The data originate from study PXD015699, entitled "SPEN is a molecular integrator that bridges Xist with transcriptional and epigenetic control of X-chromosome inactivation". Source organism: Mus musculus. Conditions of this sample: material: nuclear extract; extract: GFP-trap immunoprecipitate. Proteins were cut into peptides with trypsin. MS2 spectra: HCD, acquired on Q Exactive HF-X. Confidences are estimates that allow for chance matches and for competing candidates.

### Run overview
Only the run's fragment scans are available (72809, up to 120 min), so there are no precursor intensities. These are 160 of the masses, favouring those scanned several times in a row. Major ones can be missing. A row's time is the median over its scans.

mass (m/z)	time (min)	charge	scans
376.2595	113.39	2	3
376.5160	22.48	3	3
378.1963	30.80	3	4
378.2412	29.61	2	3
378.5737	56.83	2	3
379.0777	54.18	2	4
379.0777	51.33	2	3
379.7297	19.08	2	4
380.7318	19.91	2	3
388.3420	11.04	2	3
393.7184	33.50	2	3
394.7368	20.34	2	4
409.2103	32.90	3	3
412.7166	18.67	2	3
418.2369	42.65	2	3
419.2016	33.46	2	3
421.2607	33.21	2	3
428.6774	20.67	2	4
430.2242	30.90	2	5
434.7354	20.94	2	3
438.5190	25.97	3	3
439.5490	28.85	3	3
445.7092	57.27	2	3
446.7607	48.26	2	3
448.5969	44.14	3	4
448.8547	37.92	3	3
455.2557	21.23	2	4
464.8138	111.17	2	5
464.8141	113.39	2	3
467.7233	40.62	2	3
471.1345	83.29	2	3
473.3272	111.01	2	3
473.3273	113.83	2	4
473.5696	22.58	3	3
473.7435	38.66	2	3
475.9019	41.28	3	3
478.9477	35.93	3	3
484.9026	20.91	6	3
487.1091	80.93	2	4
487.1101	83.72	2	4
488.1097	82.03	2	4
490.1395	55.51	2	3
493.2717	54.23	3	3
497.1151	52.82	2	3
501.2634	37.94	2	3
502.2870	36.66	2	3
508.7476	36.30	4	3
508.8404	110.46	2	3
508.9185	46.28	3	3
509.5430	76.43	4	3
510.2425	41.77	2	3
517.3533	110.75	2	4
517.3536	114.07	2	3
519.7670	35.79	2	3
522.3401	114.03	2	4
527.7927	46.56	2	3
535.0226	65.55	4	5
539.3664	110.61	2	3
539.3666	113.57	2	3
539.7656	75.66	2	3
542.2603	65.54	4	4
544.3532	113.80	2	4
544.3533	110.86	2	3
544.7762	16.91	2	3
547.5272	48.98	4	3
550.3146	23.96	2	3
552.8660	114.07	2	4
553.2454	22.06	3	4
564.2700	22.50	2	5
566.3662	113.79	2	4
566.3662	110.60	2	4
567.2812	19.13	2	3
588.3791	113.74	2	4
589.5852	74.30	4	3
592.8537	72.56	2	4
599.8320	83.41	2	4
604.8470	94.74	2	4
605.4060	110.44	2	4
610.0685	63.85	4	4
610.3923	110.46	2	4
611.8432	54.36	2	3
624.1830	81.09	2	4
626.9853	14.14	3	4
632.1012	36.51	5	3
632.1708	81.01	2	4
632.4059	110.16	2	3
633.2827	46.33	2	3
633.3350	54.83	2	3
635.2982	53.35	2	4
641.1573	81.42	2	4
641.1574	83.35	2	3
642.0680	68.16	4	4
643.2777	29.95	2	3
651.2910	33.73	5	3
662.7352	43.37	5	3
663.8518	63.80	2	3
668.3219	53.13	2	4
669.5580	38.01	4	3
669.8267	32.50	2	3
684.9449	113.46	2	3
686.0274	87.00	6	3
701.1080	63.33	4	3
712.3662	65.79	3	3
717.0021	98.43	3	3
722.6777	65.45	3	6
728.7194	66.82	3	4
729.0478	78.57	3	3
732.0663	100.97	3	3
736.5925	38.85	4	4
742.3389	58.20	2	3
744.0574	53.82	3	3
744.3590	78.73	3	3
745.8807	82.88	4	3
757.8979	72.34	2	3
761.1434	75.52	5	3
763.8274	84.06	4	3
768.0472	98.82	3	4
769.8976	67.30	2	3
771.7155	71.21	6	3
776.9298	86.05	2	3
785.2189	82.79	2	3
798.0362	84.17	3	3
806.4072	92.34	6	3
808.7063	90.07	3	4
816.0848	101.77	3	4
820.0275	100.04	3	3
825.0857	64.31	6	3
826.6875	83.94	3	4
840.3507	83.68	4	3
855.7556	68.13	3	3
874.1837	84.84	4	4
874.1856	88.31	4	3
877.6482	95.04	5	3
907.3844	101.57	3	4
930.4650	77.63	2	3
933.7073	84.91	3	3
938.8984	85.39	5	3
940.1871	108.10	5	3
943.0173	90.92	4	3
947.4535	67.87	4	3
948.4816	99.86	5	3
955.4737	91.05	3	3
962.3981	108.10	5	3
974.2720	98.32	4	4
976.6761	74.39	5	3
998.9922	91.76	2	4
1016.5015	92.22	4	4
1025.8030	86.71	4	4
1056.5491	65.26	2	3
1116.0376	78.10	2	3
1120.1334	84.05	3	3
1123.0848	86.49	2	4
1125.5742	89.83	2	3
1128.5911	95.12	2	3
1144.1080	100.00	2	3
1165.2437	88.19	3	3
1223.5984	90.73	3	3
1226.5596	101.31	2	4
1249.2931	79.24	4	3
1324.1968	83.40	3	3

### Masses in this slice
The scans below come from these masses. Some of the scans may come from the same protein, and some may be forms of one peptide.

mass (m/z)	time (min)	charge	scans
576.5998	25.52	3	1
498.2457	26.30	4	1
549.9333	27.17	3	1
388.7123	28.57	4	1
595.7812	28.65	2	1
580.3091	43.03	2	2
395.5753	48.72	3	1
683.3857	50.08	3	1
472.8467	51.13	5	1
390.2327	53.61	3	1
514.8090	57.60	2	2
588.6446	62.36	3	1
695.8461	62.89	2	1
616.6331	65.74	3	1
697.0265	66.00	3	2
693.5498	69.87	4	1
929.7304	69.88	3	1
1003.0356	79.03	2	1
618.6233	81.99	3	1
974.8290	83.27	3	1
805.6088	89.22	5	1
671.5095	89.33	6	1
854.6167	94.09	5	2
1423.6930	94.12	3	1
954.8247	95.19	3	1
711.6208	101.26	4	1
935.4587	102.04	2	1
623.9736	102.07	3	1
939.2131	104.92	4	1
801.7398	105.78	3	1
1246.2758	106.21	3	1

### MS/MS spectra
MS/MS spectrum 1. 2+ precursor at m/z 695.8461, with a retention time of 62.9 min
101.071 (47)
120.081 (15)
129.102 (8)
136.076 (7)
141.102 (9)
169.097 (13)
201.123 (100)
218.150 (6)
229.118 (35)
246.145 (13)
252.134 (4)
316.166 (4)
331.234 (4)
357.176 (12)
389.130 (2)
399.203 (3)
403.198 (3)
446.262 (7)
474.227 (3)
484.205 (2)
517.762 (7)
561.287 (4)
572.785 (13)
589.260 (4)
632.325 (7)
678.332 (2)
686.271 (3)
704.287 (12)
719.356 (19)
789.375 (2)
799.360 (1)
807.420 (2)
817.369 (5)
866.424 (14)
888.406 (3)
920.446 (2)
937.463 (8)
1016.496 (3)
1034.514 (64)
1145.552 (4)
ID: DIQPAFSADDIAK, probability 0.99
Source protein: DNA replication licensing factor MCM3 (Mcm3, P25206)
Fragment assignments:
immonium Q: 101.071
immonium F: 120.081
y1-H2O: 129.102
PA-CO internal: 141.102
PA internal: 169.097
a2: 201.123
y2: 218.150
b2: 229.118
PAF internal: 316.166
y3: 331.234
b3: 357.176
SADD internal: 389.130
PAFS internal: 403.198
y4: 446.262
y10^2: 517.762
y5: 561.287
y11-H2O^2: 572.785
PAFSAD internal: 589.260
y6: 632.325
y7: 719.356
y8: 866.424
y9: 937.463
y10-H2O: 1016.496
y10: 1034.514
y11-NH3: 1145.552

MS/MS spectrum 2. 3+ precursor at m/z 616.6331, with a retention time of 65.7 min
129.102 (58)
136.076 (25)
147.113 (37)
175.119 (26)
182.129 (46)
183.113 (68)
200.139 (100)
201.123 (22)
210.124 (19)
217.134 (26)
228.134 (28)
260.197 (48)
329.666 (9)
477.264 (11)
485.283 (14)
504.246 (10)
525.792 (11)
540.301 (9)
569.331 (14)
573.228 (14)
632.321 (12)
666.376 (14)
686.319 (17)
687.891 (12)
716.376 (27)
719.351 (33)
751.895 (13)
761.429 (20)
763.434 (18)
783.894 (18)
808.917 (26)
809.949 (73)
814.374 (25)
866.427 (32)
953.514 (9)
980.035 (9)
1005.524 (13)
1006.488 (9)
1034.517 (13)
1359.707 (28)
Compared with scan 1, this peptide measures about 457.20 Da heavier. Recurring here: scan 1's y6, y7, y8 and y10. Shifted by that mass: that scan's b2 to 686.319 (b6 here), b3 to 814.374 (b7 here).
ID: (pyro)-QMSKDIQPAFSADDIAK, probability 0.90
Source protein: DNA replication licensing factor MCM3 (Mcm3, P25206)
Fragment assignments:
y1-H2O: 129.102
y1: 147.113
y2-H2O: 200.139
y2-NH3: 201.123
b5: 573.228
y6: 632.321
b6: 686.319
y7: 719.351
b7: 814.374
y8: 866.427
y10: 1034.517

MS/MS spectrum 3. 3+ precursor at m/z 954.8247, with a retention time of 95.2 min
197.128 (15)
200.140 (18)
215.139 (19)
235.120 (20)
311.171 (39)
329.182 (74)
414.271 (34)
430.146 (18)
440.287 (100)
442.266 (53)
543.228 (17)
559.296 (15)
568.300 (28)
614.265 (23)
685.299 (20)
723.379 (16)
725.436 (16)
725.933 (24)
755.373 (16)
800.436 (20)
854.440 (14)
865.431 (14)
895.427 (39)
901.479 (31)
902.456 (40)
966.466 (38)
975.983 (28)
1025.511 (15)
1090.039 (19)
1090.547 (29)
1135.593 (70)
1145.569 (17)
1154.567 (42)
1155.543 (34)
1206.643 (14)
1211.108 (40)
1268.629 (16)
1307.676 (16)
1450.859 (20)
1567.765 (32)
ID: LTNLLEEVFHVMETAPHTMTQPPVK, probability 0.99
Source protein: Protein virilizer homolog (Virma, A2AIV2)
Fragment assignments:
b2-H2O: 197.128
b2: 215.139
PH internal: 235.120
b3-H2O: 311.171
b3: 329.182
a4: 414.271
y4: 440.287
b4: 442.266
y10-H2O^2: 559.296
y10^2: 568.300
y7: 800.436
y8: 901.479
y16^2: 902.456
y17^2: 975.983
y18^2: 1025.511
y19^2: 1090.039
y19^2 M+1: 1090.547
y10: 1135.593
y20^2: 1154.567
y11: 1206.643
y21^2: 1211.108
y12: 1307.676
y14: 1567.765

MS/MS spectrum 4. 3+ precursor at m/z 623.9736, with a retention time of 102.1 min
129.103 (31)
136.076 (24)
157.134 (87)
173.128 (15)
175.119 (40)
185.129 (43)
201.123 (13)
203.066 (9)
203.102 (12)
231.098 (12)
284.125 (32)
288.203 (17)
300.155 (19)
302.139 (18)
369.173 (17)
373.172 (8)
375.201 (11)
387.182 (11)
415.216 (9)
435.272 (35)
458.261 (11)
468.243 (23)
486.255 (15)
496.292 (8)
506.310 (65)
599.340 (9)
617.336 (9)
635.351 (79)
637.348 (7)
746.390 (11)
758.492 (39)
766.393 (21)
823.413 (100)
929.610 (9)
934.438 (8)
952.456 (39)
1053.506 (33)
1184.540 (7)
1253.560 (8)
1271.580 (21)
ID: ALDSVISMTEGMEAFLR, probability 0.99
Source protein: Protein virilizer homolog (Virma, A2AIV2)
Fragment assignments:
a2: 157.134
IS-CO internal: 173.128
y1: 175.119
b2: 185.129
IS internal: 201.123
DS internal: 203.066
TE-CO internal: 203.102
TE internal: 231.098
y2: 288.203
b3: 300.155
b4-H2O: 369.173
LDSV internal: 415.216
y3: 435.272
a5: 458.261
b5-H2O: 468.243
b5: 486.255
y4: 506.310
b6: 599.340
y5-H2O: 617.336
y5: 635.351
y6: 766.393
y7: 823.413
y8-H2O: 934.438
y8: 952.456
y9: 1053.506
y10: 1184.540
y11-H2O: 1253.560
y11: 1271.580

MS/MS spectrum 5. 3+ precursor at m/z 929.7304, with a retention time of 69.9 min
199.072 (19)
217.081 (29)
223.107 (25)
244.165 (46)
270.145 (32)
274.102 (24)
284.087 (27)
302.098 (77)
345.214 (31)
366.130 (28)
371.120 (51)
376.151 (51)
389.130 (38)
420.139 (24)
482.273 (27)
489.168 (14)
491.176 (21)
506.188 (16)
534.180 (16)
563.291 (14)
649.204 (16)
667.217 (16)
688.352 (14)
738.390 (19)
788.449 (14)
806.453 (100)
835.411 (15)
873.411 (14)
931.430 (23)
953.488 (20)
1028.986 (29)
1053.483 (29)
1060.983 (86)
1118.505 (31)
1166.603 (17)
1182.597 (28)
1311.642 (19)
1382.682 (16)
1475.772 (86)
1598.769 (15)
ID: DGESYDPYDFSEAETQM(ox)PQVHTPK, probability 0.99
Source protein: DNA replication licensing factor MCM3 (Mcm3, P25206)
Fragment assignments:
ES-H2O internal: 199.072
ES internal: 217.081
y2: 244.165
a3: 274.102
b3-H2O: 284.087
b3: 302.098
y3: 345.214
SYD internal: 366.130
b4-H2O: 371.120
YDP internal: 376.151
b4: 389.130
y4: 482.273
DPYD internal: 491.176
b5-H2O: 534.180
PQVHT internal: 563.291
b6-H2O: 649.204
b6: 667.217
y7-H2O: 788.449
y7: 806.453
y15^2: 873.411
y8: 953.488
y18-CH4SO^2: 1028.986
y18^2: 1060.983
y19^2: 1118.505
y10: 1182.597
y11: 1311.642
y12: 1382.682

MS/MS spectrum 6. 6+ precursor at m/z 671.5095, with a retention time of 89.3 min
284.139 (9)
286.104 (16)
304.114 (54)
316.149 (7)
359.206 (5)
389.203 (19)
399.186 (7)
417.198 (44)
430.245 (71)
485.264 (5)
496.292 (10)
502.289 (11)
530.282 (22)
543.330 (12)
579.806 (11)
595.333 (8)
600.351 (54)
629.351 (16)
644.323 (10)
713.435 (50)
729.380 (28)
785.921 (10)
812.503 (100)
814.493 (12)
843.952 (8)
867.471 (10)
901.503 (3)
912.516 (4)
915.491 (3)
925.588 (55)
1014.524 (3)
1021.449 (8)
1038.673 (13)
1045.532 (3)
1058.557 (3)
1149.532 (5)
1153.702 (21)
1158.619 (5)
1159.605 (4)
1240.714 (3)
ID: ALKDFVASIDATYAKQYEEFYIGLEGSFGSKHVSPR, probability 0.60
Source protein: DNA replication licensing factor MCM3 (Mcm3, P25206), if the peptide is right
Fragment assignments:
y3: 359.206
y11^2: 579.806
y5: 595.333
y12^2: 644.323
y14^2: 729.380
y15^2: 785.921
y8: 867.471
y11: 1158.619
Likely also present: TSDLIVLGLPWK, charge 2, m/z 671.39; its peaks: b3 304.114, b4 417.198, y3 430.245, b5 530.282, y4 543.330, y5 600.351, b6 629.351, y6 713.435, y7 812.503, y8 925.588, y9 1038.673, y10 1153.702

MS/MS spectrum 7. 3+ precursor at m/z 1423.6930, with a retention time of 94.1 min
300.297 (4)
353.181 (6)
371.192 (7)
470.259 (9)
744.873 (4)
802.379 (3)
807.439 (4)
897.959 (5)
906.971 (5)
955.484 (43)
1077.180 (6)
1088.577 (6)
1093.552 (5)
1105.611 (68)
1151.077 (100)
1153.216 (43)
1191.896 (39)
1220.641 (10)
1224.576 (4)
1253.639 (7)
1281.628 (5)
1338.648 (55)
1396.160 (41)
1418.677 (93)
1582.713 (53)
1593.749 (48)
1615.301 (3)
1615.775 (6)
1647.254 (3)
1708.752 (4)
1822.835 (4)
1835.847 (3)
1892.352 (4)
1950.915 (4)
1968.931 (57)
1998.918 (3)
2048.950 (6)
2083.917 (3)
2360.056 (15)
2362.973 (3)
ID: (ac)-AGTVVLDDVELREAQRDYLDFLDDEEDQGIYQNKVR, probability 0.90
Source protein: DNA replication licensing factor MCM3 (Mcm3, P25206)
Fragment assignments:
b4-H2O: 353.181
b4: 371.192
b5: 470.259
y6: 807.439
b16^2: 897.959
b17^2: 955.484
y9-NH3: 1088.577
b19^2: 1093.552
y9: 1105.611
b20^2: 1151.077
y10: 1220.641
b21^2: 1224.576
b23^2: 1338.648
b24^2: 1396.160
b27^2: 1582.713
y13: 1593.749
y14: 1708.752
y16-H2O: 1950.915
y16: 1968.931
y17: 2083.917
y19: 2360.056

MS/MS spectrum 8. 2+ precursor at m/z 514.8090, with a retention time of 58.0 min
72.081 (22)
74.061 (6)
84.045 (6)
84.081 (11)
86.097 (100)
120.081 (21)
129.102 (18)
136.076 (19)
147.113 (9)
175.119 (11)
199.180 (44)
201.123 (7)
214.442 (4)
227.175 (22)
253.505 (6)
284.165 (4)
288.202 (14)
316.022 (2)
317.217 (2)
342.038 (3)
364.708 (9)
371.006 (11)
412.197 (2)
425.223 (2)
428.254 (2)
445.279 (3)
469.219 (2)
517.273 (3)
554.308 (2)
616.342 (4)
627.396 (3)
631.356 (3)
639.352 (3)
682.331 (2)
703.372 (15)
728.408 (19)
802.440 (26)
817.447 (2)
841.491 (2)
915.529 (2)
ID: LIVSVNDLR, probability 0.99
Source protein: DNA replication licensing factor MCM3 (Mcm3, P25206)
Fragment assignments:
immonium V: 72.081
immonium L/I: 86.097
y1: 175.119
a2: 199.180
b2: 227.175
y2: 288.202
y4: 517.273
y5: 616.342
y6: 703.372
y7: 802.440
y8: 915.529
Likely also present: TSLPWQGLK, charge 2, m/z 515.29; its peaks: y1 147.113, y3 317.217, y4 445.279, y5 631.356, y6 728.408, y7 841.491

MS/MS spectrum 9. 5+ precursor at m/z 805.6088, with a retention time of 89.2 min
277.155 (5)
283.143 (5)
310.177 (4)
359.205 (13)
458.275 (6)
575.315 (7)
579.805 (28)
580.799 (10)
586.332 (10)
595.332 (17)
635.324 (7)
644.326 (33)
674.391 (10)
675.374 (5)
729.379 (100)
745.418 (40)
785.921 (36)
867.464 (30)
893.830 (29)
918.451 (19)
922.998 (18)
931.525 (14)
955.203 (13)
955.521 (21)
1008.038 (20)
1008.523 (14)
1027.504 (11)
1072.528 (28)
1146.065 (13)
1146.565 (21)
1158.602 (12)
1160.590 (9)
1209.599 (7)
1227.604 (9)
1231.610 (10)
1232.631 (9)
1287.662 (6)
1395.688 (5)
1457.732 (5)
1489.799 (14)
ID: ALKDFVASIDATYAKQYEEFYIGLEGSFGSKHVSPR, probability 0.90
Source protein: DNA replication licensing factor MCM3 (Mcm3, P25206)
Fragment assignments:
YI internal: 277.155
y3: 359.205
y4: 458.275
b5: 575.315
y11^2: 579.805
y5: 595.332
y12-H2O^2: 635.324
y12^2: 644.326
b6: 674.391
y14^2: 729.379
b7: 745.418
y15^2: 785.921
y8: 867.464
b19^2: 1072.528
b20^2: 1146.065
b20^2 M+1: 1146.565
y11: 1158.602
b21^2: 1227.604
b12: 1232.631
y12: 1287.662
b13: 1395.688
y14: 1457.732

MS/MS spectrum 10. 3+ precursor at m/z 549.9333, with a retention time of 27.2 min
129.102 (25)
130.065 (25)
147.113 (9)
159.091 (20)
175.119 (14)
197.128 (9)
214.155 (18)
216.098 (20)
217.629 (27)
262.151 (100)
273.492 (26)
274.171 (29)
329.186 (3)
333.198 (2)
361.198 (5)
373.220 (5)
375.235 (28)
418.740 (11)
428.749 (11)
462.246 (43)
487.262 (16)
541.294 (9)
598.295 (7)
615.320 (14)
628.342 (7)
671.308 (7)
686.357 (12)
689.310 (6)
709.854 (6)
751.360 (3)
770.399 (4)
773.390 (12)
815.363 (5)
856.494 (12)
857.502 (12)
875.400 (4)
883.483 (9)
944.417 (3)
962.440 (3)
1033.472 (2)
ID: EGTR(me)GSSWSAQNTPR, probability 0.98
Source protein: Protein virilizer homolog (Virma, A2AIV2)
Fragment assignments:
immonium W: 159.091
y1: 175.119
y3: 373.220
y4: 487.262
y5-NH3: 598.295
y5: 615.320
b7-H2O: 671.308
y6: 686.357
y14-NH3^2: 751.360
y7: 773.390
b8: 875.400
b9-H2O: 944.417
b9: 962.440
b10: 1033.472

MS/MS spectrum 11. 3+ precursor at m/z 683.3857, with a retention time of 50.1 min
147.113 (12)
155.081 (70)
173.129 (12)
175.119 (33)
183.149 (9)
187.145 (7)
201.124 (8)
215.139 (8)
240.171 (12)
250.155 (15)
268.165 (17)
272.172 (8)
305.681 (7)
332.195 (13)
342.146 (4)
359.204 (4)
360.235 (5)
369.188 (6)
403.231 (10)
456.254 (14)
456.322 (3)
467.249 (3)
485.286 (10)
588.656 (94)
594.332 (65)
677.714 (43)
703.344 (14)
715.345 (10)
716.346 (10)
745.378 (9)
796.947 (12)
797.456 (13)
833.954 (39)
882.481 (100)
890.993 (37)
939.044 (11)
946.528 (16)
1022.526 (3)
ID: GPLPPLRPLSSTGYRPSPR, probability 0.90
Source protein: Protein virilizer homolog (Virma, A2AIV2)
Fragment assignments:
b2: 155.081
LS-CO internal: 173.129
y1: 175.119
LS internal: 201.124
a3: 240.171
b3-H2O: 250.155
b3: 268.165
y2: 272.172
y3: 359.204
y4: 456.254
y8^2: 467.249
y16^3: 594.332
precursor-NH3^3: 677.714
b15^2: 796.947
y15-NH3^2: 833.954
y16-NH3^2: 882.481
y16^2: 890.993

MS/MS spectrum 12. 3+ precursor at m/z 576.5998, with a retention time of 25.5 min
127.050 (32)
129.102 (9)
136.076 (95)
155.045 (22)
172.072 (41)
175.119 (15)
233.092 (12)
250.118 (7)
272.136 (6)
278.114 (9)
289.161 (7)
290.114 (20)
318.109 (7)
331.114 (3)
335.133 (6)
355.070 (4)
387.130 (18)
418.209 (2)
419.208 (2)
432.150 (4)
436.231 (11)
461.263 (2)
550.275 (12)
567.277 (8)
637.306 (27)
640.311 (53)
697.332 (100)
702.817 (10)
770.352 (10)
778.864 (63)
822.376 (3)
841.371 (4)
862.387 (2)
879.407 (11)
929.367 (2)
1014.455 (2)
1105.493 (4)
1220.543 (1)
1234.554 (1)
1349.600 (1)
ID: GNYNESR(me2)GGQSNFNR, probability 0.85
Source protein: Protein virilizer homolog (Virma, A2AIV2)
Fragment assignments:
immonium Y: 136.076
b2-NH3: 155.045
b2: 172.072
y1: 175.119
NY-CO internal: 250.118
y2-NH3: 272.136
NY internal: 278.114
y2: 289.161
b3-NH3: 318.109
b3: 335.133
y3-NH3: 419.208
b4-NH3: 432.150
y3: 436.231
y4: 550.275
y10-NH3^2: 567.277
y5: 637.306
y11^2: 640.311
y12^2: 697.332
y13-NH3^2: 770.352
y13^2: 778.864
y8-NH3: 862.387
y8: 879.407

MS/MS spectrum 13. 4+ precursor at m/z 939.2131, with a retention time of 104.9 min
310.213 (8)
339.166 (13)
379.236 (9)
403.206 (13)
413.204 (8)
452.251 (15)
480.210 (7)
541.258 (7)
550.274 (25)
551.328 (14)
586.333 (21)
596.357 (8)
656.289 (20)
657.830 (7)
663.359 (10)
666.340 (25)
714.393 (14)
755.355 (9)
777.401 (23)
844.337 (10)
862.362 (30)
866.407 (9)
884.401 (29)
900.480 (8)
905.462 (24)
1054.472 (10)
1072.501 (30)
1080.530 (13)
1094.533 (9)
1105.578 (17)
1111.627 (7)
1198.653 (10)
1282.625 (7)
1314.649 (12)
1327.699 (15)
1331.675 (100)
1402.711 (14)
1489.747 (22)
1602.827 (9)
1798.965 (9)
ID: QMLESSGEPLPLSDQDVEPVLSAPESLQNLFNNR, probability 0.90
Source protein: Protein virilizer homolog (Virma, A2AIV2)
Fragment assignments:
PVL internal: 310.213
y3: 403.206
PLSD internal: 413.204
y4: 550.274
PLSDQD internal: 656.289
y11-NH3^2: 657.830
y5: 663.359
y11^2: 666.340
y6: 777.401
b8: 862.362
y7: 905.462
b10: 1072.501
y9: 1105.578
y11-NH3: 1314.649
y11: 1331.675
y12: 1402.711
y13: 1489.747
y14: 1602.827

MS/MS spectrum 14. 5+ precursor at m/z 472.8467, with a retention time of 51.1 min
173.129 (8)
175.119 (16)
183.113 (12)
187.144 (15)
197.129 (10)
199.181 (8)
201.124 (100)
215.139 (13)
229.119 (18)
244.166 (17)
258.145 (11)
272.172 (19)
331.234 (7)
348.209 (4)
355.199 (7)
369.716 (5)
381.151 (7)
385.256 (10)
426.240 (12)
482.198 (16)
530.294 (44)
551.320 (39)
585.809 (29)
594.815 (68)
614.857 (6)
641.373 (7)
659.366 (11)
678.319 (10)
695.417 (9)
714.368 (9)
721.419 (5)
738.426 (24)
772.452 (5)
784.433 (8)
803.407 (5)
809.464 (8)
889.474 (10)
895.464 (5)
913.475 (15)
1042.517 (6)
ID: DHQTITIQEMPEKAPAGQLPR, probability 0.90
Source protein: DNA replication licensing factor MCM3 (Mcm3, P25206)
Fragment assignments:
y1: 175.119
y2: 272.172
y7^2: 369.716
b3: 381.151
y3: 385.256
b4: 482.198
y6: 641.373
b6-H2O: 678.319
y7: 738.426
y8: 809.464

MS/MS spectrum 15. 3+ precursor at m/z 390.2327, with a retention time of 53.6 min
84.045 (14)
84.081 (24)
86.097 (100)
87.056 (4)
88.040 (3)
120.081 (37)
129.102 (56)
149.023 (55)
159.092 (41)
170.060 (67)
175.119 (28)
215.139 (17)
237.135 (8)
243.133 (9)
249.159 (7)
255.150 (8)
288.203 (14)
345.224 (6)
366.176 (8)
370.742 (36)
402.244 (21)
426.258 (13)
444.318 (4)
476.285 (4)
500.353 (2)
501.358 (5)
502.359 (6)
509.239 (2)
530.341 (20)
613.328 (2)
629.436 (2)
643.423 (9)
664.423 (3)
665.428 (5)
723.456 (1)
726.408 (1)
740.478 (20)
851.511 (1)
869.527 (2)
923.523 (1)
ID: WLEPLKNLR, probability 0.99
Source protein: Protein virilizer homolog (Virma, A2AIV2)
Fragment assignments:
immonium E-H2O: 84.045
immonium K-NH3: 84.081
immonium L/I: 86.097
immonium N: 87.056
immonium W: 159.092
y1: 175.119
LE-CO internal: 215.139
LE internal: 243.133
y2: 288.203
y6^2: 370.742
y3: 402.244
y7-H2O^2: 426.258
y4: 530.341
y5: 643.423
y6-NH3: 723.456
y6: 740.478
y7-H2O: 851.511
y7: 869.527

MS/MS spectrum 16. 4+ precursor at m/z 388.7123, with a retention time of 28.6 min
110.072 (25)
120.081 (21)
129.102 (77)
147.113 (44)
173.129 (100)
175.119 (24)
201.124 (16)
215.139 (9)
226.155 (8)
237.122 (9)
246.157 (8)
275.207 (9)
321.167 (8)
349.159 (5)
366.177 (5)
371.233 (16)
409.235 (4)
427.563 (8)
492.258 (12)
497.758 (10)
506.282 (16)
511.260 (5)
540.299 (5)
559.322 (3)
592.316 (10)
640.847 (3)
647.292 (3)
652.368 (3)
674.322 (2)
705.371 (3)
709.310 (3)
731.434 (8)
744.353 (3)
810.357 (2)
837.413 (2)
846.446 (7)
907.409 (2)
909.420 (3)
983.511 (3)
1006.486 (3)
ID: SLAPSIHGHDYVKK, probability 0.99
Source protein: DNA replication licensing factor MCM3 (Mcm3, P25206)
Fragment assignments:
immonium H: 110.072
y1-H2O: 129.102
y1: 147.113
a2: 173.129
b2: 201.124
y2: 275.207
y11^3: 427.563
y8^2: 492.258
y10^2: 592.316
y11^2: 640.847
y5: 652.368
y7: 846.446
y8: 983.511

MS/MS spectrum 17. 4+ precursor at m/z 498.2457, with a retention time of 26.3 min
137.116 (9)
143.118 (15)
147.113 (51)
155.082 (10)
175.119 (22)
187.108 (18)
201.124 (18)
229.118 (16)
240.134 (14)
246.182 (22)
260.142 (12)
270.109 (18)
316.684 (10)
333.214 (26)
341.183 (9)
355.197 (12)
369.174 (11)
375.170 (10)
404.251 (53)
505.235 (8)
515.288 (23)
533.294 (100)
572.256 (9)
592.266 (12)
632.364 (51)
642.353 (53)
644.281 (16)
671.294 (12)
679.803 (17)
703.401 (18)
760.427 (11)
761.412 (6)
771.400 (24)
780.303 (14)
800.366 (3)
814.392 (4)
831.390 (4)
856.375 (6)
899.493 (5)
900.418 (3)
ID: MKDQGPDKENSGAVEASVK, probability 0.99
Source protein: Protein virilizer homolog (Virma, A2AIV2)
Fragment assignments:
y1: 147.113
GP internal: 155.082
SV internal: 187.108
VE-CO internal: 201.124
VE internal: 229.118
y2: 246.182
b2: 260.142
GPD internal: 270.109
y6^2: 316.684
y3: 333.214
PDK internal: 341.183
b3: 375.170
y4: 404.251
y5-H2O: 515.288
y5: 533.294
b10^2: 572.256
y6: 632.364
b12^2: 644.281
b13-NH3^2: 671.294
b13^2: 679.803
y7: 703.401
y8: 760.427
b8: 900.418

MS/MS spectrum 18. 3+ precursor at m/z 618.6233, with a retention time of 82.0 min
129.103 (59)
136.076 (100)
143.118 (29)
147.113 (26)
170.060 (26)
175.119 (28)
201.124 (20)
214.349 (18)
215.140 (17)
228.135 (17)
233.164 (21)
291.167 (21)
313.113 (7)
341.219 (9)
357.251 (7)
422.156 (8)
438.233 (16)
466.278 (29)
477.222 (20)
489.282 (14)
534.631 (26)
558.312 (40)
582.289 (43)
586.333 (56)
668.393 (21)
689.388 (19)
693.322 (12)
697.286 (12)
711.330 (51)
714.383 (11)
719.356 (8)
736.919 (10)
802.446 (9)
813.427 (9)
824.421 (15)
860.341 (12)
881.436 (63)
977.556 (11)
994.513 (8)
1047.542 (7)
ID: QYEEFYIGLEGSFGSK, probability 0.99
Source protein: DNA replication licensing factor MCM3 (Mcm3, P25206)
Fragment assignments:
y1-H2O: 129.103
immonium Y: 136.076
y1: 147.113
y3: 291.167
YEE internal: 422.156
y4: 438.233
y6: 582.289
y7-H2O: 693.322
b5: 697.286
y7: 711.330
y8: 824.421
b6: 860.341
y9: 881.436
y10: 994.513

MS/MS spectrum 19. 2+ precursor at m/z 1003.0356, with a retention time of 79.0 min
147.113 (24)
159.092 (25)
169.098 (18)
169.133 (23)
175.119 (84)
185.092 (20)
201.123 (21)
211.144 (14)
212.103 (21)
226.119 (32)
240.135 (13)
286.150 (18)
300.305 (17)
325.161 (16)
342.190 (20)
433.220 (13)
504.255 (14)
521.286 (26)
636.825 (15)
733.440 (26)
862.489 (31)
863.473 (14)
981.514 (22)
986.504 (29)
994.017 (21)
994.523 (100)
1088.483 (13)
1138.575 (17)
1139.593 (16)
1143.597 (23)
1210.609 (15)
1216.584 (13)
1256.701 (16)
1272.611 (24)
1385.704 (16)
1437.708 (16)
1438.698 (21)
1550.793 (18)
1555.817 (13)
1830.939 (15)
ID: ANRLLNNAFEELVAFQR, probability 0.99
Source protein: DNA replication licensing factor MCM3 (Mcm3, P25206)
Fragment assignments:
y1: 175.119
y2-NH3: 286.150
b3-NH3: 325.161
b3: 342.190
y3-NH3: 433.220
y4-NH3: 504.255
y4: 521.286
b11^2: 636.825
y6: 733.440
y7: 862.489
precursor-H2O^2: 994.017
precursor-NH3^2: 994.523
y9: 1138.575
b10: 1143.597
b11: 1272.611
b12: 1385.704
y12: 1437.708
y13: 1550.793
b14: 1555.817
b16: 1830.939

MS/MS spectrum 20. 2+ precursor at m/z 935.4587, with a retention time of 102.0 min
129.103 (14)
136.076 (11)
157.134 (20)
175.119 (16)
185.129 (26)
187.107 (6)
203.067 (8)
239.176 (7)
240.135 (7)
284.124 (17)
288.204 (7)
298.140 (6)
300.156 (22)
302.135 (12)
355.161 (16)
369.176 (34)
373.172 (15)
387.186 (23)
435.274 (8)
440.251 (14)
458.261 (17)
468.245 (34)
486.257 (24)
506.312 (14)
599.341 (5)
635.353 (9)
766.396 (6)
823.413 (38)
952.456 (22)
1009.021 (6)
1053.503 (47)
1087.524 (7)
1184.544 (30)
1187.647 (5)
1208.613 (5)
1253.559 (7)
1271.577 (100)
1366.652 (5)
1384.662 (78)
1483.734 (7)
The same neutral mass as scan 4, in a different charge state and at about the same time. The peaks in common include that scan's y4, y5, y6, y7, y8, y9, y10 and y11.
ID: ALDSVISMTEGMEAFLR, probability 0.99
Source protein: Protein virilizer homolog (Virma, A2AIV2)
Fragment assignments:
a2: 157.134
y1: 175.119
b2: 185.129
SV internal: 187.107
DS internal: 203.067
DSV-H2O internal: 284.124
y2: 288.204
b3: 300.156
DSV internal: 302.135
b4-H2O: 369.176
b4: 387.186
y3: 435.274
a5: 458.261
b5-H2O: 468.245
b5: 486.257
y4: 506.312
b6: 599.341
y5: 635.353
y6: 766.396
y7: 823.413
y8: 952.456
y9: 1053.503
y10: 1184.544
y11-H2O: 1253.559
y11: 1271.577
y12-H2O: 1366.652
y12: 1384.662
y13: 1483.734

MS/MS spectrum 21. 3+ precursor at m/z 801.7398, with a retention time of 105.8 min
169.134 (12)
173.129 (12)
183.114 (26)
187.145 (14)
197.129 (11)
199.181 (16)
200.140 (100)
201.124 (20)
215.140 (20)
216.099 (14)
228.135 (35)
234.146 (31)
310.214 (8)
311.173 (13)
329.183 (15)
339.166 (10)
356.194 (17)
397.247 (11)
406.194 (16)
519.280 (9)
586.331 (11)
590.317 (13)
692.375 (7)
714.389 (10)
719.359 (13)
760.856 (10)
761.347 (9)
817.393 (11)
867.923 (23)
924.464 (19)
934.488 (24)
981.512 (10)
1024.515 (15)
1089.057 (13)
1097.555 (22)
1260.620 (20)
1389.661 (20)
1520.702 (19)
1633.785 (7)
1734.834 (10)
ID: NLQSLITLMEYYSKEALGDSK, probability 0.99
Source protein: Protein virilizer homolog (Virma, A2AIV2)
Fragment assignments:
SL-CO internal: 173.129
SL-H2O internal: 183.114
IT-CO internal: 187.145
IT-H2O internal: 197.129
a2: 200.140
SL internal: 201.124
IT internal: 215.140
QS internal: 216.099
b2: 228.135
y2: 234.146
LQS-H2O internal: 311.173
LQS internal: 329.183
b3-NH3: 339.166
b3: 356.194
y4: 406.194
y5: 519.280
y6: 590.317
y7: 719.359
y13^2: 760.856
y14^2: 817.393
y15^2: 867.923
y16^2: 924.464
y9: 934.488
y18^2: 1024.515
y10: 1097.555
y11: 1260.620
y12: 1389.661
y13: 1520.702
y14: 1633.785
y15: 1734.834

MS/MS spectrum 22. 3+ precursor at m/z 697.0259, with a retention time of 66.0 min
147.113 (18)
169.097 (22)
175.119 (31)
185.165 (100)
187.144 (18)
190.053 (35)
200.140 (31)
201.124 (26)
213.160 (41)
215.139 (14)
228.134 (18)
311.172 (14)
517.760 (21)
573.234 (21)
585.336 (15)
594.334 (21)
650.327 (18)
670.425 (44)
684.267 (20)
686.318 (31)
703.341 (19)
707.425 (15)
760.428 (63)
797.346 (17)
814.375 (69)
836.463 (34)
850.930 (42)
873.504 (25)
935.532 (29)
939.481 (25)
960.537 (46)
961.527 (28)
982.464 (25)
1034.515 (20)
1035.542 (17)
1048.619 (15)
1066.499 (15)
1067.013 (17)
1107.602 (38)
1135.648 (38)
Against scan 2, the neutral mass is about 241.18 Da heavier. Recurring here: that scan's b5, b6, b7 and y1. Shifted by that mass: scan 2's y6 to 873.504 (y8 here), y7 to 960.537 (y9 here), y8 to 1107.602 (y10 here).
ID: (pyro)-QMSKDIQPAFSADDIAKIK, probability 0.90
Source protein: DNA replication licensing factor MCM3 (Mcm3, P25206)
Fragment assignments:
y1: 147.113
b5: 573.234
b6: 686.318
b7-NH3: 797.346
b7: 814.375
y8: 873.504
y9: 960.537
b9: 982.464
y10: 1107.602

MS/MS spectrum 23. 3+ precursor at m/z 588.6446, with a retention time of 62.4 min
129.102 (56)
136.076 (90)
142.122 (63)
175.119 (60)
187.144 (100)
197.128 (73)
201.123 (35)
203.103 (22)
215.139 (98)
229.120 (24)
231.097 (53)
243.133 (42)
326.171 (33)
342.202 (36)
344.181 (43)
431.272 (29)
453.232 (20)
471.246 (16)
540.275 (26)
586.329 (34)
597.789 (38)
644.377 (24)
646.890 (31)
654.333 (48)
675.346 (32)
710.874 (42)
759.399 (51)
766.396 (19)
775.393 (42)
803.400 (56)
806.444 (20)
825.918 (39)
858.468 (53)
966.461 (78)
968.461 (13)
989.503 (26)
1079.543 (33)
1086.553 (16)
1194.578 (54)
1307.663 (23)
ID: LTELLDLYQEDRGAK, probability 0.99
Source protein: Protein virilizer homolog (Virma, A2AIV2)
Fragment assignments:
y1-H2O: 129.102
immonium Y: 136.076
a2: 187.144
b2-H2O: 197.128
y2-NH3: 201.123
TE-CO internal: 203.103
b2: 215.139
LD internal: 229.120
TE internal: 231.097
EL internal: 243.133
b3-H2O: 326.171
LLD internal: 342.202
b3: 344.181
y4: 431.272
ELLD internal: 471.246
y9^2: 540.275
y10^2: 597.789
y11^2: 654.333
y6: 675.346
y12^2: 710.874
y13-H2O^2: 766.396
y13^2: 775.393
y7: 803.400
y14^2: 825.918
y8: 966.461
y9: 1079.543
y10: 1194.578
y11: 1307.663
Likely also present: QAYTNTPMVDNELLR, charge 3, m/z 588.96; its peaks: y1 175.119, y6 759.399, y7 858.468, y8 989.503, y9 1086.553

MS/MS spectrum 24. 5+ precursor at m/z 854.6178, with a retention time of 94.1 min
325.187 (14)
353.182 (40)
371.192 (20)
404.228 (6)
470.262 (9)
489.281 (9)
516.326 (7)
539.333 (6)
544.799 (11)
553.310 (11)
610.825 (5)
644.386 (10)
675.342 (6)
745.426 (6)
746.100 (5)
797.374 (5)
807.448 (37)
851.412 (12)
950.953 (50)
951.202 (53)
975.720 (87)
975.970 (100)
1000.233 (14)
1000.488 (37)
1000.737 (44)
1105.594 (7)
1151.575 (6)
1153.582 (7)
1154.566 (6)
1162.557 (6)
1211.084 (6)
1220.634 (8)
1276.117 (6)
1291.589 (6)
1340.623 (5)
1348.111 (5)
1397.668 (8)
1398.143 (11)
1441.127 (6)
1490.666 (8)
The same neutral mass as scan 7, in a different charge state and at about the same time. The peaks in common include scan 7's b4, b5, y6 and y10.
ID: (ac)-AGTVVLDDVELREAQRDYLDFLDDEEDQGIYQNKVR, probability 0.90
Source protein: DNA replication licensing factor MCM3 (Mcm3, P25206)
Fragment assignments:
b4-H2O: 353.182
b4: 371.192
y6^2: 404.228
b5: 470.262
y8^2: 489.281
y4: 516.326
y9-NH3^2: 544.799
y9^2: 553.310
y10^2: 610.825
y5: 644.386
y11^2: 675.342
y13^2: 797.374
y6: 807.448
y16-H2O^2: 975.970
y10: 1220.634

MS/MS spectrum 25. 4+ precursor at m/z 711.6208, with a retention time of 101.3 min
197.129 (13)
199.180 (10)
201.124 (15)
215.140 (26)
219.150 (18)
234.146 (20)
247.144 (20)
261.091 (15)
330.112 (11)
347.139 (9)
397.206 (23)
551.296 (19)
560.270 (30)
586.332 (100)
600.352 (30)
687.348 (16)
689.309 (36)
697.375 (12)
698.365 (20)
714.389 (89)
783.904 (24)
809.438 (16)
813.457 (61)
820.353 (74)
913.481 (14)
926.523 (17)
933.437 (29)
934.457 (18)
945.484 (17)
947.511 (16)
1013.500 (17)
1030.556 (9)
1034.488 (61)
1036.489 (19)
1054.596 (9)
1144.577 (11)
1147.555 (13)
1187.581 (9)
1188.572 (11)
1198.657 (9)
ID: SAVGHVFSLDKNLQSLITLMEYYSK, probability 0.90
Source protein: Protein virilizer homolog (Virma, A2AIV2)
Fragment assignments:
y2: 234.146
y3: 397.206
b6: 551.296
y4: 560.270
y5: 689.309
b7: 698.365
b15-NH3^2: 783.904
y6: 820.353
y7: 933.437
b18-NH3^2: 947.511
b10: 1013.500
y8: 1034.488
y9: 1147.555

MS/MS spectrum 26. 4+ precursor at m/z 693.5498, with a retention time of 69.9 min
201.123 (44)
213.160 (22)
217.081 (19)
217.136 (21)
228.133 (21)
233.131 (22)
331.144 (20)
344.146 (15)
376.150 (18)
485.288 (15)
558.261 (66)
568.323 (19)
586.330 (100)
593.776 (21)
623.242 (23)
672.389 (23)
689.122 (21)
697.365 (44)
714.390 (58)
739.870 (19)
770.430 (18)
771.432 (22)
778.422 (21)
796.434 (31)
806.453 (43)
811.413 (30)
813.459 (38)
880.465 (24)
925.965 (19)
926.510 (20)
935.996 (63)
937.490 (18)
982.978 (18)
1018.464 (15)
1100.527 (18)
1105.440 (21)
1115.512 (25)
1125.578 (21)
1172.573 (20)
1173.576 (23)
ID: DGESYDPYDFSEAETQMPQVHTPK, probability 0.60
Source protein: DNA replication licensing factor MCM3 (Mcm3, P25206), if the peptide is right
Fragment assignments:
y4-NH3^2: 233.131
y7: 806.453
y8: 937.490

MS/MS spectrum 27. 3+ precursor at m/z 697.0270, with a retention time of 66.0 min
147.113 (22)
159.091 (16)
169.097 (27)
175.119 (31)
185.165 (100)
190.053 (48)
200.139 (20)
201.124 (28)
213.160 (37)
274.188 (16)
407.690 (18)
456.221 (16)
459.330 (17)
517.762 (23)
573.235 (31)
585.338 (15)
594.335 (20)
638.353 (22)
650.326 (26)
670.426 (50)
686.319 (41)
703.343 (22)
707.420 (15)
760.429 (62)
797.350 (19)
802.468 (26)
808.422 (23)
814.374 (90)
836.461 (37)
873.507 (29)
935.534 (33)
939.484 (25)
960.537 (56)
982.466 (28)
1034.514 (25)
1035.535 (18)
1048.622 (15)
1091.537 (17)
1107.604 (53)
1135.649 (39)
The same precursor as scan 22 and at about the same time. Recurring here: scan 22's b5, b6, b7, b9, y1, y8, y9 and y10.
ID: (pyro)-QMSKDIQPAFSADDIAKIK, probability 0.99
Source protein: DNA replication licensing factor MCM3 (Mcm3, P25206)
Fragment assignments:
y1: 147.113
PA internal: 169.097
AK internal: 200.139
b7^2: 407.690
b8^2: 456.221
y4: 459.330
b5: 573.235
y12^2: 638.353
b6: 686.319
b7-NH3: 797.350
y7: 802.468
b7: 814.374
y8: 873.507
y9: 960.537
b9: 982.466
y10: 1107.604

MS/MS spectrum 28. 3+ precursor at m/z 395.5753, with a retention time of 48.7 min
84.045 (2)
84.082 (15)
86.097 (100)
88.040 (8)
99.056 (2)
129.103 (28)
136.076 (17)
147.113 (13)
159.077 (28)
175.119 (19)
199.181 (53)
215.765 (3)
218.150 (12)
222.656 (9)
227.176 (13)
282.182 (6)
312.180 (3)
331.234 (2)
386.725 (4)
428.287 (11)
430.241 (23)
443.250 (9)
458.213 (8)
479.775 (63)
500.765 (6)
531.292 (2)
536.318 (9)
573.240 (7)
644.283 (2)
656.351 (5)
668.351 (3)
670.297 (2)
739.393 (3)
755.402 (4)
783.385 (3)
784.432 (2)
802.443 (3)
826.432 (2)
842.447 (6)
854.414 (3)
ID: LIVSVNDLRR, probability 0.99
Source protein: DNA replication licensing factor MCM3 (Mcm3, P25206)
Fragment assignments:
immonium L/I: 86.097
immonium D: 88.040
y1: 175.119
a2: 199.181
y3^2: 222.656
b2: 227.176
y6^2: 386.725
y7^2: 430.241
y8^2: 479.775
y9^2: 536.318
y5-NH3: 656.351
y7-NH3: 842.447

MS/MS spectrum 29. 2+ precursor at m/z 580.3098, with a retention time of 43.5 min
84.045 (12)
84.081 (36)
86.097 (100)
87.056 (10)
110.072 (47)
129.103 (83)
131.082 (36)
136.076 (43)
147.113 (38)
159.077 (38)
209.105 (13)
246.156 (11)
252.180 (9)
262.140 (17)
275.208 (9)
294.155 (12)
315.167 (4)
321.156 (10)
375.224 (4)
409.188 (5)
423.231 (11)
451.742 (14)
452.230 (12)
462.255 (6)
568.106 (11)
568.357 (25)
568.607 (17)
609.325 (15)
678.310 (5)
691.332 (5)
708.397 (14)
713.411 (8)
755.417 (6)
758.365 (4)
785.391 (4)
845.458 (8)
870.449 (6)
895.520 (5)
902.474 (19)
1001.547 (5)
ID: SAVGHVFSLDK, probability 0.99
Source protein: Protein virilizer homolog (Virma, A2AIV2)
Fragment assignments:
immonium K-NH3: 84.081
immonium L/I: 86.097
immonium H: 110.072
y1-H2O: 129.103
a2: 131.082
y1: 147.113
b2: 159.077
y2: 262.140
VGH internal: 294.155
b4: 315.167
y3: 375.224
y7^2: 423.231
y8^2: 451.742
b5: 452.230
y4: 462.255
y5: 609.325
y6: 708.397
b8: 785.391
y7: 845.458
y8: 902.474
y9: 1001.547

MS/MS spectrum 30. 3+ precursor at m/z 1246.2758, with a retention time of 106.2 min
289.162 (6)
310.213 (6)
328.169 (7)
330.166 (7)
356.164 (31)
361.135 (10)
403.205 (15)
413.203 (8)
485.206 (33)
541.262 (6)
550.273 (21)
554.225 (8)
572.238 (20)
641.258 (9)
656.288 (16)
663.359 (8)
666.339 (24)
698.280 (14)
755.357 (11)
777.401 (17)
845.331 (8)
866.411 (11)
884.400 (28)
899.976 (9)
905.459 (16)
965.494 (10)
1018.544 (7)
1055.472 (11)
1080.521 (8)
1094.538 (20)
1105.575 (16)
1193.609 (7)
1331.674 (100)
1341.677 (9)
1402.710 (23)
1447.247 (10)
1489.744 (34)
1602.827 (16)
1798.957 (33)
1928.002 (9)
Compared with scan 13, the neutral mass is about 17.02 Da lighter. Recurring here: that scan's y6, y7, y9, y11, y11^2, y12, y13 and y14. Shifted by that mass: that scan's b8 to 845.331, b10 to 1055.472.
ID: (pyro)-QMLESSGEPLPLSDQDVEPVLSAPESLQNLFNNR, probability 0.99
Source protein: Protein virilizer homolog (Virma, A2AIV2)
Fragment assignments:
y2: 289.162
PVL internal: 310.213
a3: 328.169
LES internal: 330.166
b3: 356.164
ESSG internal: 361.135
y3: 403.205
PLSD internal: 413.203
b4: 485.206
PLSDQ internal: 541.262
y4: 550.273
b5-H2O: 554.225
b5: 572.238
b6-H2O: 641.258
PLSDQD internal: 656.288
y5: 663.359
y11^2: 666.339
b7-H2O: 698.280
y6: 777.401
b8: 845.331
y16^2: 899.976
y7: 905.459
y8: 1018.544
b10: 1055.472
y9: 1105.575
y11: 1331.674
y24^2: 1341.677
y12: 1402.710
y13: 1489.744
y14: 1602.827
y16: 1798.957
y17: 1928.002

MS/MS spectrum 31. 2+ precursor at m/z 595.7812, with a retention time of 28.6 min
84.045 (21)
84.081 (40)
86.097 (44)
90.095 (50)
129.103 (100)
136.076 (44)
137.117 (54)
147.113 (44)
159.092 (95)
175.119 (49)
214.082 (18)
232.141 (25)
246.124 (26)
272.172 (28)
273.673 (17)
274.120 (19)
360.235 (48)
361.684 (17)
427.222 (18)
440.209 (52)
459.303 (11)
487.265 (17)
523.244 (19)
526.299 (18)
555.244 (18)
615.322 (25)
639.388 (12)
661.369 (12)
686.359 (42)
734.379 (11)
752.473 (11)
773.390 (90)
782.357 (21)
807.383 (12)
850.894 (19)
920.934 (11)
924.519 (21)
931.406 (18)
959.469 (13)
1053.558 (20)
Relative to scan 10, the neutral mass is about 457.23 Da lighter. Recurring here: that scan's y1, y4, y5, y6 and y7.
ID: GSSWSAQNTPR, probability 0.99
Source protein: Protein virilizer homolog (Virma, A2AIV2)
Fragment assignments:
immonium Q-NH3: 84.045
immonium W: 159.092
y1: 175.119
b3-H2O: 214.082
y2: 272.172
y4: 487.265
y5: 615.322
y6: 686.359
y7: 773.390
y8: 959.469

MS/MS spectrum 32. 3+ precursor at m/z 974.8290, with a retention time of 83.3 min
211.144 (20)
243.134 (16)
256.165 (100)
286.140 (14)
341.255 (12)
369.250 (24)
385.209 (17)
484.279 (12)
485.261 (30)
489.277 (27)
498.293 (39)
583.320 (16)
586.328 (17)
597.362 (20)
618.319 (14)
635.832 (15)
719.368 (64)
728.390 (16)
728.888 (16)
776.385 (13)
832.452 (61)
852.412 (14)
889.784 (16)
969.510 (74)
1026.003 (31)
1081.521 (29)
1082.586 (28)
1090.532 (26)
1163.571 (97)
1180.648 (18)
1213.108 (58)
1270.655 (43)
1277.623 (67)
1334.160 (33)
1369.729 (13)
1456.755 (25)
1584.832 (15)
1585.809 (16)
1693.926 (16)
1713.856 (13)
ID: AALLEVFQEAHEQSVGMLHLTESINR, probability 0.99
Source protein: DNA replication licensing factor MCM3 (Mcm3, P25206)
Fragment assignments:
LE internal: 243.134
b3: 256.165
a4: 341.255
b4: 369.250
y8^2: 485.261
y4: 489.277
b5: 498.293
b6: 597.362
y5: 618.319
y11^2: 635.832
y6: 719.368
y13^2: 728.888
y7: 832.452
y23^3: 889.784
y8: 969.510
y18^2: 1026.003
y19-NH3^2: 1081.521
y9: 1082.586
y20^2: 1163.571
y21^2: 1213.108
y11: 1270.655
y22^2: 1277.623
y23^2: 1334.160
y12: 1369.729
y13: 1456.755
y14: 1584.832
y15: 1713.856

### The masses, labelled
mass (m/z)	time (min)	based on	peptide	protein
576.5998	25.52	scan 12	GNYNESR(me2)GGQSNFNR	Virma
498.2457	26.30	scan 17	MKDQGPDKENSGAVEASVK	Virma
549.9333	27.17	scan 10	EGTR(me)GSSWSAQNTPR	Virma
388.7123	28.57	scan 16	SLAPSIHGHDYVKK	Mcm3
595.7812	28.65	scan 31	GSSWSAQNTPR	Virma
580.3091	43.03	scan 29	SAVGHVFSLDK	Virma
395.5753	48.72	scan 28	LIVSVNDLRR	Mcm3
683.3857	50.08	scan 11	GPLPPLRPLSSTGYRPSPR	Virma
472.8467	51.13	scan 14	DHQTITIQEMPEKAPAGQLPR	Mcm3
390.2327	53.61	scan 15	WLEPLKNLR	Virma
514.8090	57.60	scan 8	LIVSVNDLR	Mcm3
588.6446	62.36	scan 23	LTELLDLYQEDRGAK	Virma
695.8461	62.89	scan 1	DIQPAFSADDIAK	Mcm3
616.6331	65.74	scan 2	(pyro)-QMSKDIQPAFSADDIAK	Mcm3
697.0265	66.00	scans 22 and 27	(pyro)-QMSKDIQPAFSADDIAKIK	Mcm3
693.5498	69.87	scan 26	DGESYDPYDFSEAETQMPQVHTPK (uncertain)	Mcm3, if the peptide is right
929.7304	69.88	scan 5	DGESYDPYDFSEAETQM(ox)PQVHTPK	Mcm3
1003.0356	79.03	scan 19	ANRLLNNAFEELVAFQR	Mcm3
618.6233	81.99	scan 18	QYEEFYIGLEGSFGSK	Mcm3
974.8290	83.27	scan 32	AALLEVFQEAHEQSVGMLHLTESINR	Mcm3
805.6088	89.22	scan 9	ALKDFVASIDATYAKQYEEFYIGLEGSFGSKHVSPR	Mcm3
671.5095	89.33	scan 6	ALKDFVASIDATYAKQYEEFYIGLEGSFGSKHVSPR (uncertain)	Mcm3, if the peptide is right
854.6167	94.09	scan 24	(ac)-AGTVVLDDVELREAQRDYLDFLDDEEDQGIYQNKVR	Mcm3
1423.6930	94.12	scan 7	(ac)-AGTVVLDDVELREAQRDYLDFLDDEEDQGIYQNKVR	Mcm3
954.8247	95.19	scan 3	LTNLLEEVFHVMETAPHTMTQPPVK	Virma
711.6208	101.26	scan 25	SAVGHVFSLDKNLQSLITLMEYYSK	Virma
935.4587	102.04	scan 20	ALDSVISMTEGMEAFLR	Virma
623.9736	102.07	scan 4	ALDSVISMTEGMEAFLR	Virma
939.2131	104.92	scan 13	QMLESSGEPLPLSDQDVEPVLSAPESLQNLFNNR	Virma
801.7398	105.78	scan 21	NLQSLITLMEYYSKEALGDSK	Virma
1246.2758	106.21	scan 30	(pyro)-QMLESSGEPLPLSDQDVEPVLSAPESLQNLFNNR	Virma

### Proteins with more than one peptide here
- Scans 1, 2, 5, 7, 8, 9, 14, 16, 18, 19, 22, 24, 27, 28 and 32: 13 peptides of DNA replication licensing factor MCM3 (Mcm3, P25206). These scans cover residues 2-37, 47-56, 62-114, 195-215, 267-285, 302-315, 698-721 and 753-778 of its 812 residues. Scans 6 and 26 may belong here too.
- Scans 3, 4, 10, 11, 12, 13, 15, 17, 20, 21, 23, 25, 29, 30 and 31: 13 peptides of Protein virilizer homolog (Virma, A2AIV2). These scans cover residues 366-399, 506-522, 627-651, 809-840, 893-901, 1481-1514 and 1719-1767 of its 1811 residues.